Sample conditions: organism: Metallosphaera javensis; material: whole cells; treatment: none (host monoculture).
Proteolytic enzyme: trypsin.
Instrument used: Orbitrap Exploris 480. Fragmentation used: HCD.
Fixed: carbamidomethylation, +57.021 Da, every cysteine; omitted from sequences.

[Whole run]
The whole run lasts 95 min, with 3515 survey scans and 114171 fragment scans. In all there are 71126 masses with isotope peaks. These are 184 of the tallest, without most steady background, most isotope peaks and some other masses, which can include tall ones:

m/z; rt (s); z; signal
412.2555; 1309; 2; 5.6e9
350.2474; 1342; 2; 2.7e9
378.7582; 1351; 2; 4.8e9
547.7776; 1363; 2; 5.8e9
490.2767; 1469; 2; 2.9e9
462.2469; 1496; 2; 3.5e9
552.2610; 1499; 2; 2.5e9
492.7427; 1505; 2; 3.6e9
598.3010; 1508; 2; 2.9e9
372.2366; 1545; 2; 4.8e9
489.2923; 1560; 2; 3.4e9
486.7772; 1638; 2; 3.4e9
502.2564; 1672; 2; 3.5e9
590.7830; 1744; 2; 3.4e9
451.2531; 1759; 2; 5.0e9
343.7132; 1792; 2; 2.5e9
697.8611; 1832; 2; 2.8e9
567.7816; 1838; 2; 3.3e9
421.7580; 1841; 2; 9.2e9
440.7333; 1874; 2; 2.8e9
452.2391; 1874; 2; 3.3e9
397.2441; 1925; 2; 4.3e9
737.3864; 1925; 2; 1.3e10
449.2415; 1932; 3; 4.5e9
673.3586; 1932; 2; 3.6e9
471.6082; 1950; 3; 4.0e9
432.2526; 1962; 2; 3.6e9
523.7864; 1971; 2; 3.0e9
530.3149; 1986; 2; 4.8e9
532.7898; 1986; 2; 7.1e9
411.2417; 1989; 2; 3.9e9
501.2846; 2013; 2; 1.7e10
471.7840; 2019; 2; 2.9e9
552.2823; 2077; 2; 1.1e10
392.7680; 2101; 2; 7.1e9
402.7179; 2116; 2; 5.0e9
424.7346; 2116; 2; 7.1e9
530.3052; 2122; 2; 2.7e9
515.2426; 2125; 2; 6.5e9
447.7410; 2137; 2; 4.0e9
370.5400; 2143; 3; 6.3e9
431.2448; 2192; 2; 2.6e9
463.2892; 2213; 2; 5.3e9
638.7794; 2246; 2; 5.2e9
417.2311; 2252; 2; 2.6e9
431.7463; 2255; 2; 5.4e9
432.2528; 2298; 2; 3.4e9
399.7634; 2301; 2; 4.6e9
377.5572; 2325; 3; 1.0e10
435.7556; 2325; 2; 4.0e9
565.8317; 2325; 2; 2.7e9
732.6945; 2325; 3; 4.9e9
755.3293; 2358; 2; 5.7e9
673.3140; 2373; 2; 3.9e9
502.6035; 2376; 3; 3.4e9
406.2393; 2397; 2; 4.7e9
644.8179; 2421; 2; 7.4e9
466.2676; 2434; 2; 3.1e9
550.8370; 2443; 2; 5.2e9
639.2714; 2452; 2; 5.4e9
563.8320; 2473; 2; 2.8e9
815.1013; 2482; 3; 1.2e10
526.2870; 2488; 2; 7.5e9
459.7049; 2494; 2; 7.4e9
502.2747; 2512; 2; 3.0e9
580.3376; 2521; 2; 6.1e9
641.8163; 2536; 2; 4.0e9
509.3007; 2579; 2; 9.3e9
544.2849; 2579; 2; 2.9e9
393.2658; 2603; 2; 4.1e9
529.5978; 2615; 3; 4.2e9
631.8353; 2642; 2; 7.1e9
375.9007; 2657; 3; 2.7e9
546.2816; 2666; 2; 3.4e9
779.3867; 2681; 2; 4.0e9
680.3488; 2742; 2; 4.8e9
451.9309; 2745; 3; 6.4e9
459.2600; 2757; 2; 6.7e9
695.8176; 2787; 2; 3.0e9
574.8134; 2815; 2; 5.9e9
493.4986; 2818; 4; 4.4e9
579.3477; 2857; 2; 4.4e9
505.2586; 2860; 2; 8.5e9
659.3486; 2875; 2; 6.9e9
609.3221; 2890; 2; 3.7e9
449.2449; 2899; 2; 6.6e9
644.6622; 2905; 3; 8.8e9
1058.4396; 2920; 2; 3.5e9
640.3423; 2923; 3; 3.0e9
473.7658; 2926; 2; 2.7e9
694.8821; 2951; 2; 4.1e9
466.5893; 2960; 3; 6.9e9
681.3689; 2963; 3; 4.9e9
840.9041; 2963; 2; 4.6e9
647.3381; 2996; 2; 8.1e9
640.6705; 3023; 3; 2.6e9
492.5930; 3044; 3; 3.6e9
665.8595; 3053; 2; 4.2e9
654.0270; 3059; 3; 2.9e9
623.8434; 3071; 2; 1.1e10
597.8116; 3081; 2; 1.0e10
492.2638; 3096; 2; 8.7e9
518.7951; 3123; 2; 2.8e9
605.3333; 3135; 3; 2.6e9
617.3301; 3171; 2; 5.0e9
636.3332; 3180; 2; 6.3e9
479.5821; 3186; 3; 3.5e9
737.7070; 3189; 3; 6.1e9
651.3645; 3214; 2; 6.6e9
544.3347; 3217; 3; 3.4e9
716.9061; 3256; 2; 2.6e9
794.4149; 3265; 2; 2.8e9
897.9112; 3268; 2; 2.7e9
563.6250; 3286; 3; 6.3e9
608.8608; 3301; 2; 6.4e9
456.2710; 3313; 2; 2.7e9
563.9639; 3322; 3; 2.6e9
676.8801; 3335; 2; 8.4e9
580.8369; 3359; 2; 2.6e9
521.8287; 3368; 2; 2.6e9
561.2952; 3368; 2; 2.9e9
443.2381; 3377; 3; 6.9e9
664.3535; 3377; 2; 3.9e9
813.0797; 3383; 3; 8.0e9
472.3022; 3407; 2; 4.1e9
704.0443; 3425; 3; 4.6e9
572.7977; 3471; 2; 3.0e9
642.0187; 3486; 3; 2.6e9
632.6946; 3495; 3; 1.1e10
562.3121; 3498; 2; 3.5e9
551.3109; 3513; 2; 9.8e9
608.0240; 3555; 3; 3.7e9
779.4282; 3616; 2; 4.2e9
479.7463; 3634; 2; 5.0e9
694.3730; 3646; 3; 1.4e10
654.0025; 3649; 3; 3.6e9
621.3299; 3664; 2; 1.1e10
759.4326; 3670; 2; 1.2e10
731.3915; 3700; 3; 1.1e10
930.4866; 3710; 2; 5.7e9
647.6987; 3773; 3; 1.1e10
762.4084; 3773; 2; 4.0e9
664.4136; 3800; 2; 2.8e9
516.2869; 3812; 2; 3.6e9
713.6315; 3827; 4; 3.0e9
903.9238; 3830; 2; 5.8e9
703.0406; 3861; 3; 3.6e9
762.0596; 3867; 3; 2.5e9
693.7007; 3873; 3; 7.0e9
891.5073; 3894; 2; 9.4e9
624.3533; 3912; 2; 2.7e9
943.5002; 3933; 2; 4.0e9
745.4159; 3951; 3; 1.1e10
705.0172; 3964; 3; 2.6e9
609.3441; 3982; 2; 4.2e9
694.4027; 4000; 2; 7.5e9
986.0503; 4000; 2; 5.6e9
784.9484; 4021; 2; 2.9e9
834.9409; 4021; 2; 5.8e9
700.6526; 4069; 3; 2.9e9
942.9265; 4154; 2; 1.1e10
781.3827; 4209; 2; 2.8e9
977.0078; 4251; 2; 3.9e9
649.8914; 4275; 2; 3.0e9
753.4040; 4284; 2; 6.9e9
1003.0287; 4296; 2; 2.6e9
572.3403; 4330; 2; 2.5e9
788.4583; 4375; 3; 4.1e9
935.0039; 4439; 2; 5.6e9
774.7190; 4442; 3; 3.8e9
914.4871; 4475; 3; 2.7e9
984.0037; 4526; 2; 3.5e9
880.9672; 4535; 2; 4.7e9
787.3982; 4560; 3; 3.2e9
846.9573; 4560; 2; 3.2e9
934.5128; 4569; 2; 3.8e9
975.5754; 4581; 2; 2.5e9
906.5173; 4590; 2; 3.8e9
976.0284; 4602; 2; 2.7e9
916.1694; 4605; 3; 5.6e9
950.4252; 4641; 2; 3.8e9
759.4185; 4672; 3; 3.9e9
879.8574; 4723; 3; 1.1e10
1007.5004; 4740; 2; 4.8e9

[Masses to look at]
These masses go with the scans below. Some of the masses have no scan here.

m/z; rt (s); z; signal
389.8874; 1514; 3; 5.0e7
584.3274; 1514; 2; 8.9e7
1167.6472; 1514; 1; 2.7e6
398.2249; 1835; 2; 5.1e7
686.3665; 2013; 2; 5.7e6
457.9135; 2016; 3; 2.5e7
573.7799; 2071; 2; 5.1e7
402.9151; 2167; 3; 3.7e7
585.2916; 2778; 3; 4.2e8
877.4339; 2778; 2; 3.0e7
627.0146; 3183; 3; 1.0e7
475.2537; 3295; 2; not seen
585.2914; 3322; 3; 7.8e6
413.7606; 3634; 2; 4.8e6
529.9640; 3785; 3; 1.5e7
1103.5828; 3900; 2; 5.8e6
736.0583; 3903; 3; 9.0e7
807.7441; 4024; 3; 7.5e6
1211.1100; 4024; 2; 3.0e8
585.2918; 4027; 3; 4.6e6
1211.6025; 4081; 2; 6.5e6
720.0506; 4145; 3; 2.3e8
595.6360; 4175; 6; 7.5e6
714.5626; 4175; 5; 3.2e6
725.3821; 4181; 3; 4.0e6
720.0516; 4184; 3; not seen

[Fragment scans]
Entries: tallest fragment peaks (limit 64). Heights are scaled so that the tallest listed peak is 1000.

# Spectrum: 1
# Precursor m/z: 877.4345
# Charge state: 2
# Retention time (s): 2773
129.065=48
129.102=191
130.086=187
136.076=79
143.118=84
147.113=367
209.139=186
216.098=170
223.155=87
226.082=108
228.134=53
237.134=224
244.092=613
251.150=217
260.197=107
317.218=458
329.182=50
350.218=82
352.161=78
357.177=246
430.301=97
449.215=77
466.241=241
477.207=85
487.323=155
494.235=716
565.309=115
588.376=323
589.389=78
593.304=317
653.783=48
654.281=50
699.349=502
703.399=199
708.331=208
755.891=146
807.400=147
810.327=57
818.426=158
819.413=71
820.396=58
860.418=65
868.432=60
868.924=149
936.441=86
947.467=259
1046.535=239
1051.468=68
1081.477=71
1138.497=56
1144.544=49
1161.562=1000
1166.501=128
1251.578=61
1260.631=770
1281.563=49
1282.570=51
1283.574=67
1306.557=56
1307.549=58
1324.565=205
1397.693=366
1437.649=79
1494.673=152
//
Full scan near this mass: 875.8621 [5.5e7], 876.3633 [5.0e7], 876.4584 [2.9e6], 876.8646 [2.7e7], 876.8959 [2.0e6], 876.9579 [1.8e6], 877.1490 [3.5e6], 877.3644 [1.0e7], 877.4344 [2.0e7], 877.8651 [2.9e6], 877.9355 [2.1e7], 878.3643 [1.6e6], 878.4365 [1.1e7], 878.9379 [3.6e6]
Likeliest peptide: NELHVDVEDDTGIGIK [high, 99%]
Peak annotations:
129.10	y1-H2O
130.09	y1-NH3
147.11	y1
209.14	int HV-CO
216.10	a2
223.16	int LH-CO
226.08	b2-H2O
228.13	int GIG
237.13	int HV
244.09	b2
251.15	int LH
260.20	y2
317.22	y3
329.18	a3
350.22	int LHV
352.16	int HVD
357.18	b3
430.30	y4
466.24	a4
477.21	b4-NH3
487.32	y5
494.24	b4
565.31	a5
588.38	y6
593.30	b5
653.78	b12-H2O^2
654.28	b12-H2O^2 iso1
699.35	y13^2
703.40	y7
708.33	b6
755.89	y14^2
807.40	b7
818.43	y8
868.43	prec-H2O^2
868.92	prec-NH3^2
936.44	b8
947.47	y9
1046.54	y10
1051.47	b9
1138.50	a10
1144.54	y11-NH3
1161.56	y11
1166.50	b10
1260.63	y12
1306.56	b12-H2O
1307.55	b12-NH3
1324.57	b12
1397.69	y13
1437.65	b13
1494.67	b14

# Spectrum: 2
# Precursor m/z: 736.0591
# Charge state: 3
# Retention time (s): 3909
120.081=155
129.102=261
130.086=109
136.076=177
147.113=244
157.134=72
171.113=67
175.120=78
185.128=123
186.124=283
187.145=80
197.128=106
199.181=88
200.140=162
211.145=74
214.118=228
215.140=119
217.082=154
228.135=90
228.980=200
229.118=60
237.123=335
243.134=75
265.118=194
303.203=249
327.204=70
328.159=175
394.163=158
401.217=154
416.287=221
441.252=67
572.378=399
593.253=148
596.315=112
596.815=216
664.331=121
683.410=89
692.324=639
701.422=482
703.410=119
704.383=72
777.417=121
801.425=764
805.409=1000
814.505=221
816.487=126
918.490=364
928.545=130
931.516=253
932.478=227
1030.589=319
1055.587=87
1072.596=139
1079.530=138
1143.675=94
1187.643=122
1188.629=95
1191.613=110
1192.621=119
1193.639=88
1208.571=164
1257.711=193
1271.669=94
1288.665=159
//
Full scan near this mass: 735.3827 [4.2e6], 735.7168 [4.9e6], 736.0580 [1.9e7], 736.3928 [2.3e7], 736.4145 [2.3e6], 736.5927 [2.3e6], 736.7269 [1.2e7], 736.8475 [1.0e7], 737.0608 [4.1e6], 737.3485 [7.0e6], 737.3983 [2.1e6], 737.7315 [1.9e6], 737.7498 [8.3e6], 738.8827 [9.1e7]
Likeliest peptide: KGDEYVIITDGSNLEGVLGVK [high, 99%]
Peak annotations:
129.10	y1-H2O
130.09	y1-NH3
136.08	imm(Y)
147.11	y1
171.11	int LG
186.12	b2
187.15	int IT-CO
197.13	int IT-H2O
200.14	int NL-CO
215.14	int IT
217.08	int TD
228.14	int NL
243.13	int LE
303.20	y3
327.20	int GVLG
416.29	y4
572.38	y6
593.25	b5
664.33	a6
683.41	y7-H2O
692.32	b6
701.42	y7
777.42	a7
805.41	b7
814.51	y8
918.49	b8
928.55	y9
1072.60	y11
1288.67	y13
Probably mixed in: NVNIVDISQTVLR, 2+, precursor 735.92. Ions: y1 175.12, b2 214.12, b3 328.16, y6 703.41, y8 931.52, y9 1030.59, y10 1143.68, y11 1257.71

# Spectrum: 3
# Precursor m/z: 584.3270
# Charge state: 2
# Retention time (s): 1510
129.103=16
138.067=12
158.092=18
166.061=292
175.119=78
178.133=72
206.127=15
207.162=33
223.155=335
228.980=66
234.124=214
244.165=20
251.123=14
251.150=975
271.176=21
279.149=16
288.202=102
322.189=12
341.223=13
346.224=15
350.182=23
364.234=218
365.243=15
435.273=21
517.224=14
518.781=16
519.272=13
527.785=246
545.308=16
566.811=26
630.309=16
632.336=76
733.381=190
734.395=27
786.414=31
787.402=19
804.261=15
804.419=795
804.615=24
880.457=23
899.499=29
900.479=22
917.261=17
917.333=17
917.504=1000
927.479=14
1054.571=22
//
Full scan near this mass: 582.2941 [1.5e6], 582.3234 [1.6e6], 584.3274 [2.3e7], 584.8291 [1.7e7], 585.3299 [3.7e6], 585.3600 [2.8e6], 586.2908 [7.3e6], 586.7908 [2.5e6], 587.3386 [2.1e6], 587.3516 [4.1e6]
Likeliest peptide: LHIATSQEIR [high, 99%]
Peak annotations:
158.09	y1-NH3
175.12	y1
223.16	a2
251.15	b2
271.18	y2-NH3
288.20	y2
322.19	int HIA
346.22	b3-H2O
364.23	b3
435.27	b4
518.78	y9-H2O^2
519.27	y9-NH3^2
527.79	y9^2
545.31	y4
632.34	y5
733.38	y6
786.41	y7-H2O
804.42	y7
880.46	b8
899.50	y8-H2O
900.48	y8-NH3
917.50	y8
1054.57	y9

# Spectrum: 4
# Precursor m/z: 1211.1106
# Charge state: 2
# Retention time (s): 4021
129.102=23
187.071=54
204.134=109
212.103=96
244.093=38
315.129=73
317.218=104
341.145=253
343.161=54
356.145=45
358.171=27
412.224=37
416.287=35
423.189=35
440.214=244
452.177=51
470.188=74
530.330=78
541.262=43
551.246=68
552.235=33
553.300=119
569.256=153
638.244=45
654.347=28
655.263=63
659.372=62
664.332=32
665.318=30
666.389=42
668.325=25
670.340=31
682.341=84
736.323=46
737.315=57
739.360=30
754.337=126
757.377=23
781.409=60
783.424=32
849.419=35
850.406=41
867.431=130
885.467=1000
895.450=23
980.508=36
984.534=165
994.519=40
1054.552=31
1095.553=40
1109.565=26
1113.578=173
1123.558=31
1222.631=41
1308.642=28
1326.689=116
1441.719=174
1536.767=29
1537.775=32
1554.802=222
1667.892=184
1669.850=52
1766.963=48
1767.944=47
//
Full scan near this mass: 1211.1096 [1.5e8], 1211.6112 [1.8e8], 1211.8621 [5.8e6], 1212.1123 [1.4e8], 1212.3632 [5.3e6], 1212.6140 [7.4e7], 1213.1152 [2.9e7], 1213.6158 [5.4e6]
Likeliest peptide: GEQPNEVILDNVEVPEENVLGK [high, 99%]
Peak annotations:
129.10	y1-H2O
187.07	b2
204.13	y2
212.10	int PN
244.09	int NE
315.13	b3
317.22	y3
341.15	int PNE
343.16	int NEV
356.15	int PEE
416.29	y4
440.21	int PNEV
470.19	int PEEN
530.33	y5
553.30	int PNEVI
569.26	int PEENV
638.24	b6-NH3
655.26	b6
659.37	y6
682.34	int PEENVL
736.32	b7-H2O
737.32	b7-NH3
754.34	b7
885.47	y8
980.51	b9
984.53	y9
1109.57	y20-NH3^2
1113.58	y10
1308.64	b12
1326.69	y12
1441.72	y13
1536.77	b14
1537.78	y14-NH3
1554.80	y14
1667.89	y15
1766.96	y16

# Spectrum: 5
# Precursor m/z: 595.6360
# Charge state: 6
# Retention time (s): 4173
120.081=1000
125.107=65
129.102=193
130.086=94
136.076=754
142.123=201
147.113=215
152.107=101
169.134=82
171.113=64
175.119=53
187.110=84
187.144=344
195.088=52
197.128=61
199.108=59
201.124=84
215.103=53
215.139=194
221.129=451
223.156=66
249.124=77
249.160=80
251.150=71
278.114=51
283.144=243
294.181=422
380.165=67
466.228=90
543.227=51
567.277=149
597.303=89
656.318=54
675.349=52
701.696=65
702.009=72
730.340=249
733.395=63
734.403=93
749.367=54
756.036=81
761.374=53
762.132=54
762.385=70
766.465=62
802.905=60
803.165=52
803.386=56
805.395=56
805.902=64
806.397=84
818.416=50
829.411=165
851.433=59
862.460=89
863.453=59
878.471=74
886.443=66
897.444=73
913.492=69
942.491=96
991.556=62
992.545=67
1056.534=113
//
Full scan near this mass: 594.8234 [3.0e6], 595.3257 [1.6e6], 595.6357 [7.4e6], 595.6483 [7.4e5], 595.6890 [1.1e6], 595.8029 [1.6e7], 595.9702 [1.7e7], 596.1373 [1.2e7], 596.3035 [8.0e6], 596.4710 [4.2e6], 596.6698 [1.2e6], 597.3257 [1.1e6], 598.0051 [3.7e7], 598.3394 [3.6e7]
Likeliest peptide: LTFYNAGHIIGSAMAHLHIGDGVHNLVYTGDFK [fairly high, 90%]
Peak annotations:
120.08	imm(F)
129.10	y1-H2O
130.09	y1-NH3
136.08	imm(Y)
147.11	y1
171.11	int IG
187.14	a2
195.09	int GH
197.13	b2-H2O
215.14	b2
221.13	int TF-CO
223.16	int HI-CO
249.12	int TF
251.15	int HI
278.11	int YN
294.18	y2
380.17	int NAGH
466.23	y4
567.28	y5
597.30	y10^2
675.35	y12^2
730.34	y6
749.37	b7-H2O
761.37	y14^2
829.41	y7
851.43	y24^3
886.44	y16^2
942.49	y8
1056.53	y9

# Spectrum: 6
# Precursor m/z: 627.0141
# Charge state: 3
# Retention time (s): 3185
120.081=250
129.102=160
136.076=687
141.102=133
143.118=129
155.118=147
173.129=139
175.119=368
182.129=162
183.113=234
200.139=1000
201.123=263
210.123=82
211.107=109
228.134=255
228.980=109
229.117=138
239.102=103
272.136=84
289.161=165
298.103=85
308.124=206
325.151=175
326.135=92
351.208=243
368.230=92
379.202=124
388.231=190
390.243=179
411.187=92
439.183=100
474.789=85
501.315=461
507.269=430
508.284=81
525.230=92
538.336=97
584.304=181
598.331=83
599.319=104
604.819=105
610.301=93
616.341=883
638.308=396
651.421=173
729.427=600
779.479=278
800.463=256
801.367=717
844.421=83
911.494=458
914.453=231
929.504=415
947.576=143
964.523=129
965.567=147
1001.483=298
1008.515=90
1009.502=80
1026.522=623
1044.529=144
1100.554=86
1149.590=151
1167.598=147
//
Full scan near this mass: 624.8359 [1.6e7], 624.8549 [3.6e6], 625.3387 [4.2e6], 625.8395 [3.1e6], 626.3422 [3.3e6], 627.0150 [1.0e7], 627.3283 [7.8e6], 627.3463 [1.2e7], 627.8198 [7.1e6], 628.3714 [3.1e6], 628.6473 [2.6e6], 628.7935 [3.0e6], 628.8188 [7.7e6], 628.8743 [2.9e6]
Likeliest peptide: APQK[Methyl]VLQVSIYMGQFR [low, 50%]
Peak annotations:
120.08	imm(F)
136.08	imm(Y)
141.10	a2
175.12	y1
368.23	int PQK[Methyl]
390.24	b7^2
507.27	y4
538.34	b5
638.31	y5
651.42	b6
779.48	b7
801.37	y6
914.45	y7
947.58	b9-H2O
965.57	b9
1001.48	y8
1100.55	y9

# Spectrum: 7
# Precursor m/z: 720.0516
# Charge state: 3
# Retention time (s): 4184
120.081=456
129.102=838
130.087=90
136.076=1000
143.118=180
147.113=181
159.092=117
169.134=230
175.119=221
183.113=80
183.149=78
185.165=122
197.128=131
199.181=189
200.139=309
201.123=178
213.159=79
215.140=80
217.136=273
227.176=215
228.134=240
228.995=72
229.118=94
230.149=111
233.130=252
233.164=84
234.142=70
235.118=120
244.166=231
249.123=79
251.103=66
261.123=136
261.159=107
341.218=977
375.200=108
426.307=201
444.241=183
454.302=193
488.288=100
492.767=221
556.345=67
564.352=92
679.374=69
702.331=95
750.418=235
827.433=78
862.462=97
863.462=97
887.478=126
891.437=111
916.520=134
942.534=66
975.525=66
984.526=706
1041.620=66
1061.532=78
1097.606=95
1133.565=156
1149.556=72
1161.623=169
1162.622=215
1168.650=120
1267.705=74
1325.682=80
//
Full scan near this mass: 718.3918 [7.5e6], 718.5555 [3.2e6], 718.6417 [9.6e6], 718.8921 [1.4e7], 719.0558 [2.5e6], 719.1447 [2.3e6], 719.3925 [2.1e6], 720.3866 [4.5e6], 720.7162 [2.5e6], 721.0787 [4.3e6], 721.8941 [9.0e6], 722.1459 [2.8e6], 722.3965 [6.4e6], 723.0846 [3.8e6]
Likeliest peptide: YPVGLMDVIAIPHADLYLR picked at isotope +2 [fairly high, 90%]
Peak annotations:
136.08	imm(Y)
175.12	y1
233.13	a2
261.12	b2
444.24	y7^2
492.77	y8^2
564.35	y4
679.37	y5
750.42	y6
887.48	y7
984.53	y8
1097.61	y9
1168.65	y10

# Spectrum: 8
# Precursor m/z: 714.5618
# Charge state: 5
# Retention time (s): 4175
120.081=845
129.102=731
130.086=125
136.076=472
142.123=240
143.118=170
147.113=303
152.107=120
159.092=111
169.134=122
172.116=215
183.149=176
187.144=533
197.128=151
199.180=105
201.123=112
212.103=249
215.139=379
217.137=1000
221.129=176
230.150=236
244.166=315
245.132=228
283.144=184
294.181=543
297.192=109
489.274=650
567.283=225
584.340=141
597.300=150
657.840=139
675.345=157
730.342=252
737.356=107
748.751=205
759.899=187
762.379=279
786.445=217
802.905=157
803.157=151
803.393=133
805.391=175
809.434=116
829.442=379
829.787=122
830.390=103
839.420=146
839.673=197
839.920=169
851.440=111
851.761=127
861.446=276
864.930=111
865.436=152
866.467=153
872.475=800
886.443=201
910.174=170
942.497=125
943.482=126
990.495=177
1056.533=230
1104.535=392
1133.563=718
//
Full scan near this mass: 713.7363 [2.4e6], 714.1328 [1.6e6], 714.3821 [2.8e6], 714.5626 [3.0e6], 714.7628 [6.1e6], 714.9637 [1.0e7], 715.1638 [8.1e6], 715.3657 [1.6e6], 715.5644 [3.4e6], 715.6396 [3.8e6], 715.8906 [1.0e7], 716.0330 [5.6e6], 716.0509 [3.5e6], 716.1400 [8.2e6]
Same neutral mass as scan 5, at another charge and at about the same time. Shared peaks include scan 5's y5, y6, y8, y9, y10^2, y12^2, y16^2 and y24^3.
Likeliest peptide: LTFYNAGHIIGSAMAHLHIGDGVHNLVYTGDFK [fairly high, 90%]
Peak annotations:
120.08	imm(F)
129.10	y1-H2O
130.09	y1-NH3
136.08	imm(Y)
147.11	y1
187.14	a2
197.13	b2-H2O
215.14	b2
294.18	y2
567.28	y5
597.30	y10^2
675.35	y12^2
730.34	y6
851.44	y24^3
886.44	y16^2
942.50	y8
1056.53	y9

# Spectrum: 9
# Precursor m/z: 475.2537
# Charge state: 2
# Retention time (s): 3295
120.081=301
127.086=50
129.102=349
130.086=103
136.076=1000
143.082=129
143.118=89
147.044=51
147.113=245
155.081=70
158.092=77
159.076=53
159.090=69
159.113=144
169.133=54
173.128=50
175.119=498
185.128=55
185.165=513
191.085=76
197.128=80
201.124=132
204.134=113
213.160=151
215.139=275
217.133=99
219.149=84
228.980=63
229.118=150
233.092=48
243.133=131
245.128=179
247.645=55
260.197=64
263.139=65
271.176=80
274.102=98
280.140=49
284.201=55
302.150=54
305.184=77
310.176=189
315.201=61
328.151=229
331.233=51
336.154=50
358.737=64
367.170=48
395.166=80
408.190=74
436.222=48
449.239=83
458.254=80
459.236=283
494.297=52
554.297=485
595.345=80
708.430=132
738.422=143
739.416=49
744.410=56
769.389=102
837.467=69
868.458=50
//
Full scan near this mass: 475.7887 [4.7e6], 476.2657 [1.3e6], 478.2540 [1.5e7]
Likeliest peptide: unknown

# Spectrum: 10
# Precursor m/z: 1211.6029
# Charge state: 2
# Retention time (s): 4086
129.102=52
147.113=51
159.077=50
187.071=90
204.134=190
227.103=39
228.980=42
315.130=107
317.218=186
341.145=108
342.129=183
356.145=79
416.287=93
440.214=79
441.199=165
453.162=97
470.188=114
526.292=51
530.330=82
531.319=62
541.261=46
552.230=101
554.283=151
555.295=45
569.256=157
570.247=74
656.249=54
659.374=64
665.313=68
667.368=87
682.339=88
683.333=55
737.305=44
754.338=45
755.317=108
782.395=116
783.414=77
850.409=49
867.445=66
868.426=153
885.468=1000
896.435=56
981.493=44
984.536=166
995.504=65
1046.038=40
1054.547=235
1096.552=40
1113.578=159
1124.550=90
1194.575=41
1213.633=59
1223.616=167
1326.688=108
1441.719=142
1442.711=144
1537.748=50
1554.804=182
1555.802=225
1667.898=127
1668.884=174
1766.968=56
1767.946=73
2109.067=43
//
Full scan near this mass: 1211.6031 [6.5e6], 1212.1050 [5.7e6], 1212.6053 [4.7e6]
Against scan 4, the neutral mass is about 0.98 Da heavier. Shared peaks include scan 4's y8, y9, y10, y12, y13, y14, y15 and y16. Moved by the same mass: scan 4's b6 to 656.25, b7 to 755.32, b9 to 981.49, b14 to 1537.75.
Likeliest peptide: GEQPN[Deamidated]EVILDNVEVPEENVLGK [fairly high, 95%]
Peak annotations:
129.10	y1-H2O
147.11	y1
159.08	a2
187.07	b2
204.13	y2
227.10	int PE
315.13	b3
317.22	y3
341.15	int QPN[Deamidated]
342.13	int PN[Deamidated]E
356.15	int PEE
416.29	y4
441.20	int PN[Deamidated]EV
470.19	int EQPN[Deamidated]
530.33	y5
554.28	int PN[Deamidated]EVI
569.26	int PEENV
656.25	b6
659.37	y6
667.37	int PN[Deamidated]EVIL
682.34	int PEENVL
737.31	b7-H2O
755.32	b7
885.47	y8
981.49	b9
984.54	y9
1046.04	y19-NH3^2
1054.55	y19^2
1096.55	y10-NH3
1113.58	y10
1326.69	y12
1441.72	y13
1442.71	y13 iso1
1537.75	b14
1554.80	y14
1555.80	y14 iso1
1667.90	y15
1766.97	y16

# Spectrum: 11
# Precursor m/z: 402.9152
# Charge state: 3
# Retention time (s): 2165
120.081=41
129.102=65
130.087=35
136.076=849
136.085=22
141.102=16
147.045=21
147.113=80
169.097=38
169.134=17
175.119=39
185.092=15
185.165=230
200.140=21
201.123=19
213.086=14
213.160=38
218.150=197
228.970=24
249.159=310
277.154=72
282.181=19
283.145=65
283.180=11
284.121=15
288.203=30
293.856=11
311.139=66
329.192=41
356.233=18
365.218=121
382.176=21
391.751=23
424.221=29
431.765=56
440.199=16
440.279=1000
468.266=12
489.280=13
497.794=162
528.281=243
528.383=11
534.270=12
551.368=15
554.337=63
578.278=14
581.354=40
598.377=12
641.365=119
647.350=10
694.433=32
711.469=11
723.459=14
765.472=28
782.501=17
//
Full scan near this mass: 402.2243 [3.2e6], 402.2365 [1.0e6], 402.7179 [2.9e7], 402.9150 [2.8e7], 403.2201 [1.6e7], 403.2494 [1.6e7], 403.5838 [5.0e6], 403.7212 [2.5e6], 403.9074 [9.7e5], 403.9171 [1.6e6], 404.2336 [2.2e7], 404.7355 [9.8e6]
Likeliest peptide: VIDPALLRPGR [high, 99%]
Peak annotations:
141.10	int PA-CO
169.10	int PA
175.12	y1
185.09	int DP-CO
185.17	a2
213.09	int DP
213.16	b2
282.18	int PAL
293.86	y8^3
329.19	y3
356.23	y6^2
391.75	y7^2
431.77	y8-NH3^2
440.28	y8^2
468.27	y4-NH3
489.28	y9-NH3^2
497.79	y9^2
551.37	int PALLR
554.34	y10^2
581.35	y5-NH3
598.38	y5
694.43	y6-NH3
711.47	y6
765.47	y7-NH3
782.50	y7

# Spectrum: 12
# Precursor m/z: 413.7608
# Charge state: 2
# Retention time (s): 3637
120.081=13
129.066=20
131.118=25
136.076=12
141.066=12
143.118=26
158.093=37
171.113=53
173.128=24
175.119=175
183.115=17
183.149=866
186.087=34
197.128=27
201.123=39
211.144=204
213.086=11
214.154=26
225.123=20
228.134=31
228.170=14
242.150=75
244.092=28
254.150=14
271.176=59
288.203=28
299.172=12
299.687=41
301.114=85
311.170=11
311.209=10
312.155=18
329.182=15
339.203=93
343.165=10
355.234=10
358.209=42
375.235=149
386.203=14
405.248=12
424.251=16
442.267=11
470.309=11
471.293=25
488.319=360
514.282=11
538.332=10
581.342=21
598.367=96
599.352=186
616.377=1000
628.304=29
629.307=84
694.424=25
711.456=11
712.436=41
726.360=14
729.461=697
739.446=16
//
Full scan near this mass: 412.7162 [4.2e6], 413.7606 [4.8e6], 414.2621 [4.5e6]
Likeliest peptide: PLQLSLR [high, 99%]
Peak annotations:
158.09	y1-NH3
173.13	int LS-CO
175.12	y1
183.12	int LS-H2O
183.15	a2
201.12	int LS
211.14	b2
214.15	int LQ-CO
242.15	int LQ
271.18	y2-NH3
288.20	y2
299.69	y5-H2O^2
311.17	int QLS-H2O
311.21	a3
329.18	int QLS
339.20	b3
355.23	int LQL
358.21	y3-NH3
375.24	y3
405.25	prec-NH3^2
442.27	int LQLS
470.31	y4-H2O
471.29	y4-NH3
488.32	y4
598.37	y5-H2O
599.35	y5-NH3
616.38	y5
711.46	y6-H2O
712.44	y6-NH3
729.46	y6

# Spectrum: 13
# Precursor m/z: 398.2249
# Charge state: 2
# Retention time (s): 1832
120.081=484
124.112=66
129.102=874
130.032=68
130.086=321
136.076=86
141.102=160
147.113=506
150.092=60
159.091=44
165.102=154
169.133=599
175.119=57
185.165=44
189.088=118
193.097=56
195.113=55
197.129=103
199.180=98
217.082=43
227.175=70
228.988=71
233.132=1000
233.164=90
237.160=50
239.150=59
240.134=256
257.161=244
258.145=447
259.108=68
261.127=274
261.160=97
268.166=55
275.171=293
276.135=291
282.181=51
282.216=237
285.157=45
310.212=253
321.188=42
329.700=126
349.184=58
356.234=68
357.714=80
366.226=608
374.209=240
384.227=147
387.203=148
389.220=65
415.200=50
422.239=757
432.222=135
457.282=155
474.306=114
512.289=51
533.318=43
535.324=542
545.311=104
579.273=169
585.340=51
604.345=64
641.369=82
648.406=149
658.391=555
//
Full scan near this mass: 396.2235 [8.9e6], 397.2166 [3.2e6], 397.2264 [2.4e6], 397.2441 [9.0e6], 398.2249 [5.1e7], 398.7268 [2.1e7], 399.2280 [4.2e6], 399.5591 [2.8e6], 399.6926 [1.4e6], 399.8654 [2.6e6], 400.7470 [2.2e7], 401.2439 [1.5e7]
Likeliest peptide: M[Oxidation]IFAGIK [very low, 30%]
Peak annotations:
120.08	imm(F)
129.10	y1-H2O
130.09	y1-NH3
147.11	y1
197.13	b2-CH4SO
233.13	a2
261.13	b2
268.17	y5^2
276.14	int FAG
366.23	prec-CH4SO^2
389.22	prec-H2O^2
535.32	y5
585.34	b6-CH4SO
648.41	y6

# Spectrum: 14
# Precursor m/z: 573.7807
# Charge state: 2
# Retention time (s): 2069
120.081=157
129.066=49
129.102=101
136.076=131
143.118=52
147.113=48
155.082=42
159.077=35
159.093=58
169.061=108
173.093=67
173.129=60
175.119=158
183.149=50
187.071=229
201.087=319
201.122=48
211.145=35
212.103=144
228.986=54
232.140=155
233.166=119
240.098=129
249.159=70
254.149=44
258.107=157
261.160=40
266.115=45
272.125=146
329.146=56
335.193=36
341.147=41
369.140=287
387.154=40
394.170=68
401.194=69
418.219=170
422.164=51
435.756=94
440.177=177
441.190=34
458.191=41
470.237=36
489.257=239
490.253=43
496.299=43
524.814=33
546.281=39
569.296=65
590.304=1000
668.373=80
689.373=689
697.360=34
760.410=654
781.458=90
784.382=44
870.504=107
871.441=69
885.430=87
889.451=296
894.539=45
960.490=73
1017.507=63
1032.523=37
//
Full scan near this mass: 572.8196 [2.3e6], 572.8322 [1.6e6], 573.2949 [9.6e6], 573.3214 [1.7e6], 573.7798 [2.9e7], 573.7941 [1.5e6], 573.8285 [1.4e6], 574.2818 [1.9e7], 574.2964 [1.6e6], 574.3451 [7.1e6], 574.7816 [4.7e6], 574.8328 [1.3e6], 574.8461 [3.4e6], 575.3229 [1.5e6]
Likeliest peptide: EGAEAVTAWGR [high, 99%]
Peak annotations:
129.07	int GA
155.08	int TA-H2O
159.08	a2
159.09	imm(W)
169.06	b2-H2O
173.09	int TA
173.13	int VT-CO
175.12	y1
187.07	b2
201.09	int AE
201.12	int VT
232.14	y2
240.10	b3-H2O
258.11	b3
272.13	int AEA
329.15	int GAEA
369.14	b4-H2O
387.15	b4
401.19	y3-NH3
418.22	y3
440.18	b5-H2O
458.19	b5
489.26	y4
590.30	y5
689.37	y6
760.41	y7
871.44	y8-H2O
889.45	y8
960.49	y9
1017.51	y10
Probably mixed in: IFTSGASFSTK, 2+, precursor 573.29. Ions: y1 147.11, b2 261.16, y3 335.19, y5 569.30, y8 784.38, y9 885.43

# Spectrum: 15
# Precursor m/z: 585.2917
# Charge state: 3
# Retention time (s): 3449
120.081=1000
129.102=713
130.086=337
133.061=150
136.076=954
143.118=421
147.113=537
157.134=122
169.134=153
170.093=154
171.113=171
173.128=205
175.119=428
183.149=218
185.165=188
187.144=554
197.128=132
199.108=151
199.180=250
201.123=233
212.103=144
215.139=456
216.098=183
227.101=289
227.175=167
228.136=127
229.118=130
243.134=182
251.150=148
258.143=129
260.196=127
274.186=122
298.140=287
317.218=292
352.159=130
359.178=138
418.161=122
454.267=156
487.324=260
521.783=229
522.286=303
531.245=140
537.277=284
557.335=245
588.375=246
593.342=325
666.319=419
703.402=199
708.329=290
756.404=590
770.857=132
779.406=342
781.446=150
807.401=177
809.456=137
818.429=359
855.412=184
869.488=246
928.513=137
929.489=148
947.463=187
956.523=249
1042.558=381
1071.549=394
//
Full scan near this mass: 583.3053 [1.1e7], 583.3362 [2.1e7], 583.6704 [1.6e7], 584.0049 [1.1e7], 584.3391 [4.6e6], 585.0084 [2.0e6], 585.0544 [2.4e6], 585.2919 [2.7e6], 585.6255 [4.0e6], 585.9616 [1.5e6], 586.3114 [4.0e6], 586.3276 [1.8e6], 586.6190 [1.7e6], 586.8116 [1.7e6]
The same neutral mass as scan 1, in a different charge state, but 11 min later. Shared peaks include scan 1's y1, y2, y3, y5, y6, y7, y8 and y9.
Likeliest peptide: NELHVDVEDDTGIGIK [high, 99%]
Peak annotations:
129.10	y1-H2O
130.09	y1-NH3
147.11	y1
216.10	a2
260.20	y2
317.22	y3
487.32	y5
588.38	y6
703.40	y7
708.33	b6
779.41	a7
807.40	b7
818.43	y8
947.46	y9

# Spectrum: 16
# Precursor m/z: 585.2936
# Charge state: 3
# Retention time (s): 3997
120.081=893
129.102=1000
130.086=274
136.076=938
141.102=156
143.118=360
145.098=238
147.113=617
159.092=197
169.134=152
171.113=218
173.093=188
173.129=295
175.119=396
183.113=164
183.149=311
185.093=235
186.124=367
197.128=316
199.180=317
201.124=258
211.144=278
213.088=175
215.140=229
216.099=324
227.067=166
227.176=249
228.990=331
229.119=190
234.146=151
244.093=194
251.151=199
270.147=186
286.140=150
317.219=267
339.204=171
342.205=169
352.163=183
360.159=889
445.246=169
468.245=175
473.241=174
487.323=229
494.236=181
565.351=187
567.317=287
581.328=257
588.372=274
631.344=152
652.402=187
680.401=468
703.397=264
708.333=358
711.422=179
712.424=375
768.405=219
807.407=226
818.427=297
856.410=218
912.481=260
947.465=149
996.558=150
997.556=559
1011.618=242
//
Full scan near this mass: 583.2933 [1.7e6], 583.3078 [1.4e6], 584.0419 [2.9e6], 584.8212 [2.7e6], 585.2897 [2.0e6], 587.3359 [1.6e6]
The same neutral mass as scan 1, at another charge, but 20 min later. Shared peaks include that scan's b7, y1, y3, y5, y6, y7, y8 and y9.
Likeliest peptide: NELHVDVEDDTGIGIK [high, 99%]
Peak annotations:
129.10	y1-H2O
130.09	y1-NH3
147.11	y1
216.10	a2
227.07	b2-NH3
244.09	b2
317.22	y3
352.16	int HVD
487.32	y5
494.24	b4
588.37	y6
703.40	y7
708.33	b6
807.41	b7
818.43	y8
947.47	y9

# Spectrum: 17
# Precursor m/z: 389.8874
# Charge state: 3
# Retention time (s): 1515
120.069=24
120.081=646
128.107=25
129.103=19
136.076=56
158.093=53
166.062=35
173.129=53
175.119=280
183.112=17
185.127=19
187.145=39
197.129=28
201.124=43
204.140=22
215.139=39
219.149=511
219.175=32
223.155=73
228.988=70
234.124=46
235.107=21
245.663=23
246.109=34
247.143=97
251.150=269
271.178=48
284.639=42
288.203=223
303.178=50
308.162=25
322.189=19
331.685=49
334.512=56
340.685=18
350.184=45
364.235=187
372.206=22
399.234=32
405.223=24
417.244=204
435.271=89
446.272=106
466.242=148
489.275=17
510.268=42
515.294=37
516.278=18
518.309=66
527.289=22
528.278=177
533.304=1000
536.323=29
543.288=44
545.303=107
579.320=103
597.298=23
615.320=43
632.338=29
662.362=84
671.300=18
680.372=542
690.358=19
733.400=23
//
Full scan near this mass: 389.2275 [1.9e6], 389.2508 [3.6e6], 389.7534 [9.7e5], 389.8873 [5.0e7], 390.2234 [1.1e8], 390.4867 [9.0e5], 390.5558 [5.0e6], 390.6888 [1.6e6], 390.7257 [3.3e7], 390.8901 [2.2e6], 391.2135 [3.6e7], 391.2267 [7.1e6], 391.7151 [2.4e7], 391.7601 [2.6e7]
The same neutral mass as scan 3, in a different charge state and at about the same time. Shared peaks include that scan's b2, b3, b4, y1, y2, y4 and y5.
Likeliest peptide: LHIATSQEIR [high, 99%]
Peak annotations:
158.09	y1-NH3
175.12	y1
223.16	a2
251.15	b2
271.18	y2-NH3
288.20	y2
303.18	b6-H2O^2
308.16	y5-NH3^2
322.19	int HIA
364.24	b3
399.23	y3-H2O
417.24	y3
435.27	b4
518.31	b5-H2O
527.29	y4-H2O
528.28	y4-NH3
536.32	b5
545.30	y4
632.34	y5
733.40	b7-H2O

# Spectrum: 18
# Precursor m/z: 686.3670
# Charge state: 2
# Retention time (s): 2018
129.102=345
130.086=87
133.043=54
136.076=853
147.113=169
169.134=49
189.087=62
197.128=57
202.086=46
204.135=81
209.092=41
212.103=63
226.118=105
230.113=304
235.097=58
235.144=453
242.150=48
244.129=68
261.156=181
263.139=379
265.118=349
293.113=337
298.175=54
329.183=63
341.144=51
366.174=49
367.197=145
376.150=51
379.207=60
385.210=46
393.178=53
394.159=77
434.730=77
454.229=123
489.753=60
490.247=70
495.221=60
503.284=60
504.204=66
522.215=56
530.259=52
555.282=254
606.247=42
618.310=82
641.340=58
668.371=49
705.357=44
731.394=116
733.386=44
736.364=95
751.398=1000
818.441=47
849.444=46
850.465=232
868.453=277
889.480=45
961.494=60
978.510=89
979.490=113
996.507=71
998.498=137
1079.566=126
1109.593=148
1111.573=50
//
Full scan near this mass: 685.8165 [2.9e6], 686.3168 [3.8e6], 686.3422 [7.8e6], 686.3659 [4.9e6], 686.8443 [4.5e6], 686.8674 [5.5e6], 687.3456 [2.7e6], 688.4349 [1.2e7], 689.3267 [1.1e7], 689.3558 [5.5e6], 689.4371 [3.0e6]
Likeliest peptide: YVIQHLDEINK [high, 99%]
Peak annotations:
129.10	y1-H2O
130.09	y1-NH3
136.08	imm(Y)
147.11	y1
235.14	a2
242.15	int IQ
244.13	y2-NH3
261.16	y2
263.14	b2
366.17	int HLD
379.21	int IQH
434.73	y7^2
489.75	y8-H2O^2
490.25	y8-NH3^2
495.22	int HLDE
503.28	y4
618.31	y5
641.34	b5
731.39	y6
868.45	y7
979.49	y8-NH3
996.51	y8
998.50	b8
1109.59	y9
1111.57	b9

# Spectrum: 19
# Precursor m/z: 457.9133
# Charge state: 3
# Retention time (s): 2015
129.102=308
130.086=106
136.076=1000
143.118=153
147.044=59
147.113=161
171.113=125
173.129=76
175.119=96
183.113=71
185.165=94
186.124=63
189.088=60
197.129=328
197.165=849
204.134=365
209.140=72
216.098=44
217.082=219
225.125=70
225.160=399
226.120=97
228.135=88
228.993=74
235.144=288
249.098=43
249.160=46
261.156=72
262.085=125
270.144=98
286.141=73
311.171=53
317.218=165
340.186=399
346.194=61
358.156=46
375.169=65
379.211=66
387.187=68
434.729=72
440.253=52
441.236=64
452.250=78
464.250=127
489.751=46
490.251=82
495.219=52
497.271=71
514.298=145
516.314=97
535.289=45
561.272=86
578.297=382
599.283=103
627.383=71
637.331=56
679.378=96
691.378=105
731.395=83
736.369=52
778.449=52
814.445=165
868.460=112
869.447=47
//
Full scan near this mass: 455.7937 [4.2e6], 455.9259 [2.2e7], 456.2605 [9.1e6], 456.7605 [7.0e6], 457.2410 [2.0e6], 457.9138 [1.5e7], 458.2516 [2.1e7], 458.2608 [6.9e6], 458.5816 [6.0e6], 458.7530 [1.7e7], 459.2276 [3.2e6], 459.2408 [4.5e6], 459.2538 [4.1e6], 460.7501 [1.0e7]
Same neutral mass as scan 18, in a different charge state and at about the same time. Shared peaks include scan 18's y1, y2, y6, y7 and y7^2.
Likeliest peptide: YVIQHLDEINK [high, 98%]
Peak annotations:
129.10	y1-H2O
130.09	y1-NH3
136.08	imm(Y)
147.11	y1
235.14	a2
261.16	y2
379.21	int IQH
434.73	y7^2
489.75	y8-H2O^2
490.25	y8-NH3^2
495.22	int HLDE
731.40	y6
868.46	y7
869.45	b7

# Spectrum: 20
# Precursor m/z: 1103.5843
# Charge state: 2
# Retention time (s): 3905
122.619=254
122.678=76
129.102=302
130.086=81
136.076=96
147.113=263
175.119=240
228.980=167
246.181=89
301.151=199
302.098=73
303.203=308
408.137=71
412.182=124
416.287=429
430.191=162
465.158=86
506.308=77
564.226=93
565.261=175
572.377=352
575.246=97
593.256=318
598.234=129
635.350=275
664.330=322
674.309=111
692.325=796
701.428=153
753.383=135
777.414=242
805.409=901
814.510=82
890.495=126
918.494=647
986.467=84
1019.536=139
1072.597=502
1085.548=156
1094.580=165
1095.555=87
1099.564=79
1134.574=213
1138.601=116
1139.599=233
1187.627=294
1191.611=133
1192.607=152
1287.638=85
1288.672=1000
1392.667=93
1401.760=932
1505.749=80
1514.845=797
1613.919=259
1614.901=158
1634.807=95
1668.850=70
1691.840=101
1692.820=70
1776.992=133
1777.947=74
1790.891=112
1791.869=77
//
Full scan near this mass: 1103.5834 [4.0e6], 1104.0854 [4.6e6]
Same neutral mass as scan 2, in a different charge state and at about the same time. Shared peaks include that scan's y1, y3, y4, y6, y7, y8, y11 and y13.
Likeliest peptide: KGDEYVIITDGSNLEGVLGVK [high, 99%]
Peak annotations:
129.10	y1-H2O
130.09	y1-NH3
136.08	imm(Y)
147.11	y1
246.18	y2
301.15	b3
302.10	int GDE
303.20	y3
408.14	int DEY
412.18	b4-H2O
416.29	y4
430.19	b4
465.16	int GDEY
565.26	a5
572.38	y6
575.25	b5-H2O
593.26	b5
664.33	a6
674.31	b6-H2O
692.33	b6
701.43	y7
753.38	b14^2
777.41	a7
805.41	b7
814.51	y8
890.50	a8
918.49	b8
1019.54	b9
1072.60	y11
1094.58	prec-H2O^2
1134.57	b10
1187.63	y12
1191.61	b11
1192.61	b11 iso1
1288.67	y13
1392.67	b13
1401.76	y14
1505.75	b14
1514.85	y15
1613.92	y16
1634.81	b15
1691.84	b16
1776.99	y17
1790.89	b17

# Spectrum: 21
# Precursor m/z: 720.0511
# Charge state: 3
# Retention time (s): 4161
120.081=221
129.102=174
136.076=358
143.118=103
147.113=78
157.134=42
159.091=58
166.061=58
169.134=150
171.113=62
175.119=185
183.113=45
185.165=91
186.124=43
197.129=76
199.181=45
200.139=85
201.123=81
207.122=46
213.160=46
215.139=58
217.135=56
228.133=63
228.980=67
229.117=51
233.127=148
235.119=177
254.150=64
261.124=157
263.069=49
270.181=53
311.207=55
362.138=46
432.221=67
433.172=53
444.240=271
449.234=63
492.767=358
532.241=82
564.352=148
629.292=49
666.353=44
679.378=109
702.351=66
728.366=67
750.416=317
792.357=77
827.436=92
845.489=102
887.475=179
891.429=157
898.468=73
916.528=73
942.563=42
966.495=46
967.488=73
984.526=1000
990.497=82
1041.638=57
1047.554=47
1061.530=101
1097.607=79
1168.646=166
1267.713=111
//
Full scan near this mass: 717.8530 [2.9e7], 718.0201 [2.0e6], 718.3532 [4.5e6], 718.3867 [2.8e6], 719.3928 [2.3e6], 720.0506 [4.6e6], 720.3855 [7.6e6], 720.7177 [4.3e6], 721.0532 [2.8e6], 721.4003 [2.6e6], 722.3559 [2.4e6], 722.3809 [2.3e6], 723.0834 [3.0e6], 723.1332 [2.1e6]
Likeliest peptide: YPVGLMDVIAIPHADLYLR picked at isotope +2 [fairly high, 90%]
Peak annotations:
136.08	imm(Y)
143.12	int GL-CO
169.13	int PV-CO
171.11	int GL
175.12	y1
185.17	int VI-CO
197.13	int PV
201.12	int DL-CO
213.16	int VI
229.12	int DL
233.13	a2
235.12	int PH
254.15	int PVG
261.12	b2
270.18	int VGL
444.24	y7^2
492.77	y8^2
564.35	y4
679.38	y5
750.42	y6
887.48	y7
984.53	y8
1097.61	y9
1168.65	y10

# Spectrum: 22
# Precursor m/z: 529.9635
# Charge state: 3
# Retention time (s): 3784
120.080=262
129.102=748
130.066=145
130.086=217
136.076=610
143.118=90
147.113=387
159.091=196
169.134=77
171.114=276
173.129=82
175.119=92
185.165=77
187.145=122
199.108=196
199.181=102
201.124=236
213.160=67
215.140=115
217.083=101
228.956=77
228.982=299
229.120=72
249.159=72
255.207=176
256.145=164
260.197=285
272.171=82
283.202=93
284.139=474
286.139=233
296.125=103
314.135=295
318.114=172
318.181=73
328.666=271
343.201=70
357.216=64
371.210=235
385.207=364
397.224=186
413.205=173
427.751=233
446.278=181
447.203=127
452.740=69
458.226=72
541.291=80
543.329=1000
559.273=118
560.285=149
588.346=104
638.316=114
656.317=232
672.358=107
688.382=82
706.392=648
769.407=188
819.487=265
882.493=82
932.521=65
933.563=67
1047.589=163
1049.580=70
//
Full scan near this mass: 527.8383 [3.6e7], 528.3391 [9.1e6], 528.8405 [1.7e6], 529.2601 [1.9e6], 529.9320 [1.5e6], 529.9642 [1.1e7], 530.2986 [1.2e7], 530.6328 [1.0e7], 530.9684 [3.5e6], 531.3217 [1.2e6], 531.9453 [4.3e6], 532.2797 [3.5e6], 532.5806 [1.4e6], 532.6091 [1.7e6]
Likeliest peptide: PTDVKDIIYPWLK [high, 99%]
Peak annotations:
129.10	y1-H2O
130.09	y1-NH3
136.08	imm(Y)
147.11	y1
159.09	imm(W)
171.11	a2
199.11	b2
201.12	int DI-CO
217.08	int TD
229.12	int DI
256.15	int PW-CO
260.20	y2
272.17	y4^2
284.14	int PW
286.14	a3
296.13	b3-H2O
314.14	b3
328.67	b6^2
357.22	int KDI
385.21	b7^2
397.22	int PWL
413.21	b4
446.28	y3
447.20	int YPW
458.23	int DVKD
541.29	b5
543.33	y4
560.29	int IYPW
588.35	y9^2
638.32	b6-H2O
656.32	b6
706.39	y5
769.41	b7
819.49	y6
882.49	b8
1047.59	y8

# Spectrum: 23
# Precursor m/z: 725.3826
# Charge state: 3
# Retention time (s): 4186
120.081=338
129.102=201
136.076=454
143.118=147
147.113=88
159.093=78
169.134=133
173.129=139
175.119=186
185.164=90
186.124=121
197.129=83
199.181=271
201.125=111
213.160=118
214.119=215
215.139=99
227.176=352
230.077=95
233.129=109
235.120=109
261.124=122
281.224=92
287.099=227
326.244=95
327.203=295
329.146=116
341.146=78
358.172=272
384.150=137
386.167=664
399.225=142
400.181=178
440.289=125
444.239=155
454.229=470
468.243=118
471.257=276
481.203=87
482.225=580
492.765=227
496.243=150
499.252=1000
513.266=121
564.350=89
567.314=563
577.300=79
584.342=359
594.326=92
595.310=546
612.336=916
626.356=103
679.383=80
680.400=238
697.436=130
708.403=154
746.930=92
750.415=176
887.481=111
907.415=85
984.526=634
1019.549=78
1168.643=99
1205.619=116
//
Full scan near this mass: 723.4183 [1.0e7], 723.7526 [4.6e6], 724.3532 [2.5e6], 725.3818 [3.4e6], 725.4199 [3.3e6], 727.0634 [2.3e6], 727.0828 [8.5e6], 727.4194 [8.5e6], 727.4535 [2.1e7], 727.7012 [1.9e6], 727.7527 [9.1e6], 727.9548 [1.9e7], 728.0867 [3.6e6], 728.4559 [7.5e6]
Likeliest peptide: YPVGLM[Oxidation]DVIAIPHADLYLR picked at isotope +2 [fairly high, 85%]
Peak annotations:
136.08	imm(Y)
175.12	y1
233.13	a2
261.12	b2
444.24	y7^2
492.77	y8^2
564.35	y4
679.38	y5
750.42	y6
887.48	y7
984.53	y8
1168.64	y10

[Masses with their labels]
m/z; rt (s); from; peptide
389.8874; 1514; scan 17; LHIATSQEIR
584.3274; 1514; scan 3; LHIATSQEIR
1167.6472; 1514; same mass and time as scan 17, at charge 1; LHIATSQEIR
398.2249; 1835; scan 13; M[Oxidation]IFAGIK (only a guess)
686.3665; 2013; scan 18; YVIQHLDEINK
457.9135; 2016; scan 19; YVIQHLDEINK
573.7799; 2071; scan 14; EGAEAVTAWGR
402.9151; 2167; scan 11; VIDPALLRPGR
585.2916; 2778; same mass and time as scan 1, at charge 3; NELHVDVEDDTGIGIK
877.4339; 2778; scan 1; NELHVDVEDDTGIGIK
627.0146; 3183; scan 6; APQK[Methyl]VLQVSIYMGQFR (only a guess)
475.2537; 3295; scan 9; unknown
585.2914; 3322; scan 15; NELHVDVEDDTGIGIK
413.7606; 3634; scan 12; PLQLSLR
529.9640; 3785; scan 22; PTDVKDIIYPWLK
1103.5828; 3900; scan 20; KGDEYVIITDGSNLEGVLGVK
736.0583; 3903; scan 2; KGDEYVIITDGSNLEGVLGVK
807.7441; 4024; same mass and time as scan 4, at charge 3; GEQPNEVILDNVEVPEENVLGK
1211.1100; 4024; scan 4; GEQPNEVILDNVEVPEENVLGK
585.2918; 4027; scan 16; NELHVDVEDDTGIGIK
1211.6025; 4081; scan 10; GEQPN[Deamidated]EVILDNVEVPEENVLGK
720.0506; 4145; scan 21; YPVGLMDVIAIPHADLYLR picked at isotope +2
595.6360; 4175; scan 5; LTFYNAGHIIGSAMAHLHIGDGVHNLVYTGDFK
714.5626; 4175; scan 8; LTFYNAGHIIGSAMAHLHIGDGVHNLVYTGDFK
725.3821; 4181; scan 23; YPVGLM[Oxidation]DVIAIPHADLYLR picked at isotope +2
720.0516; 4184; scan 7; YPVGLMDVIAIPHADLYLR picked at isotope +2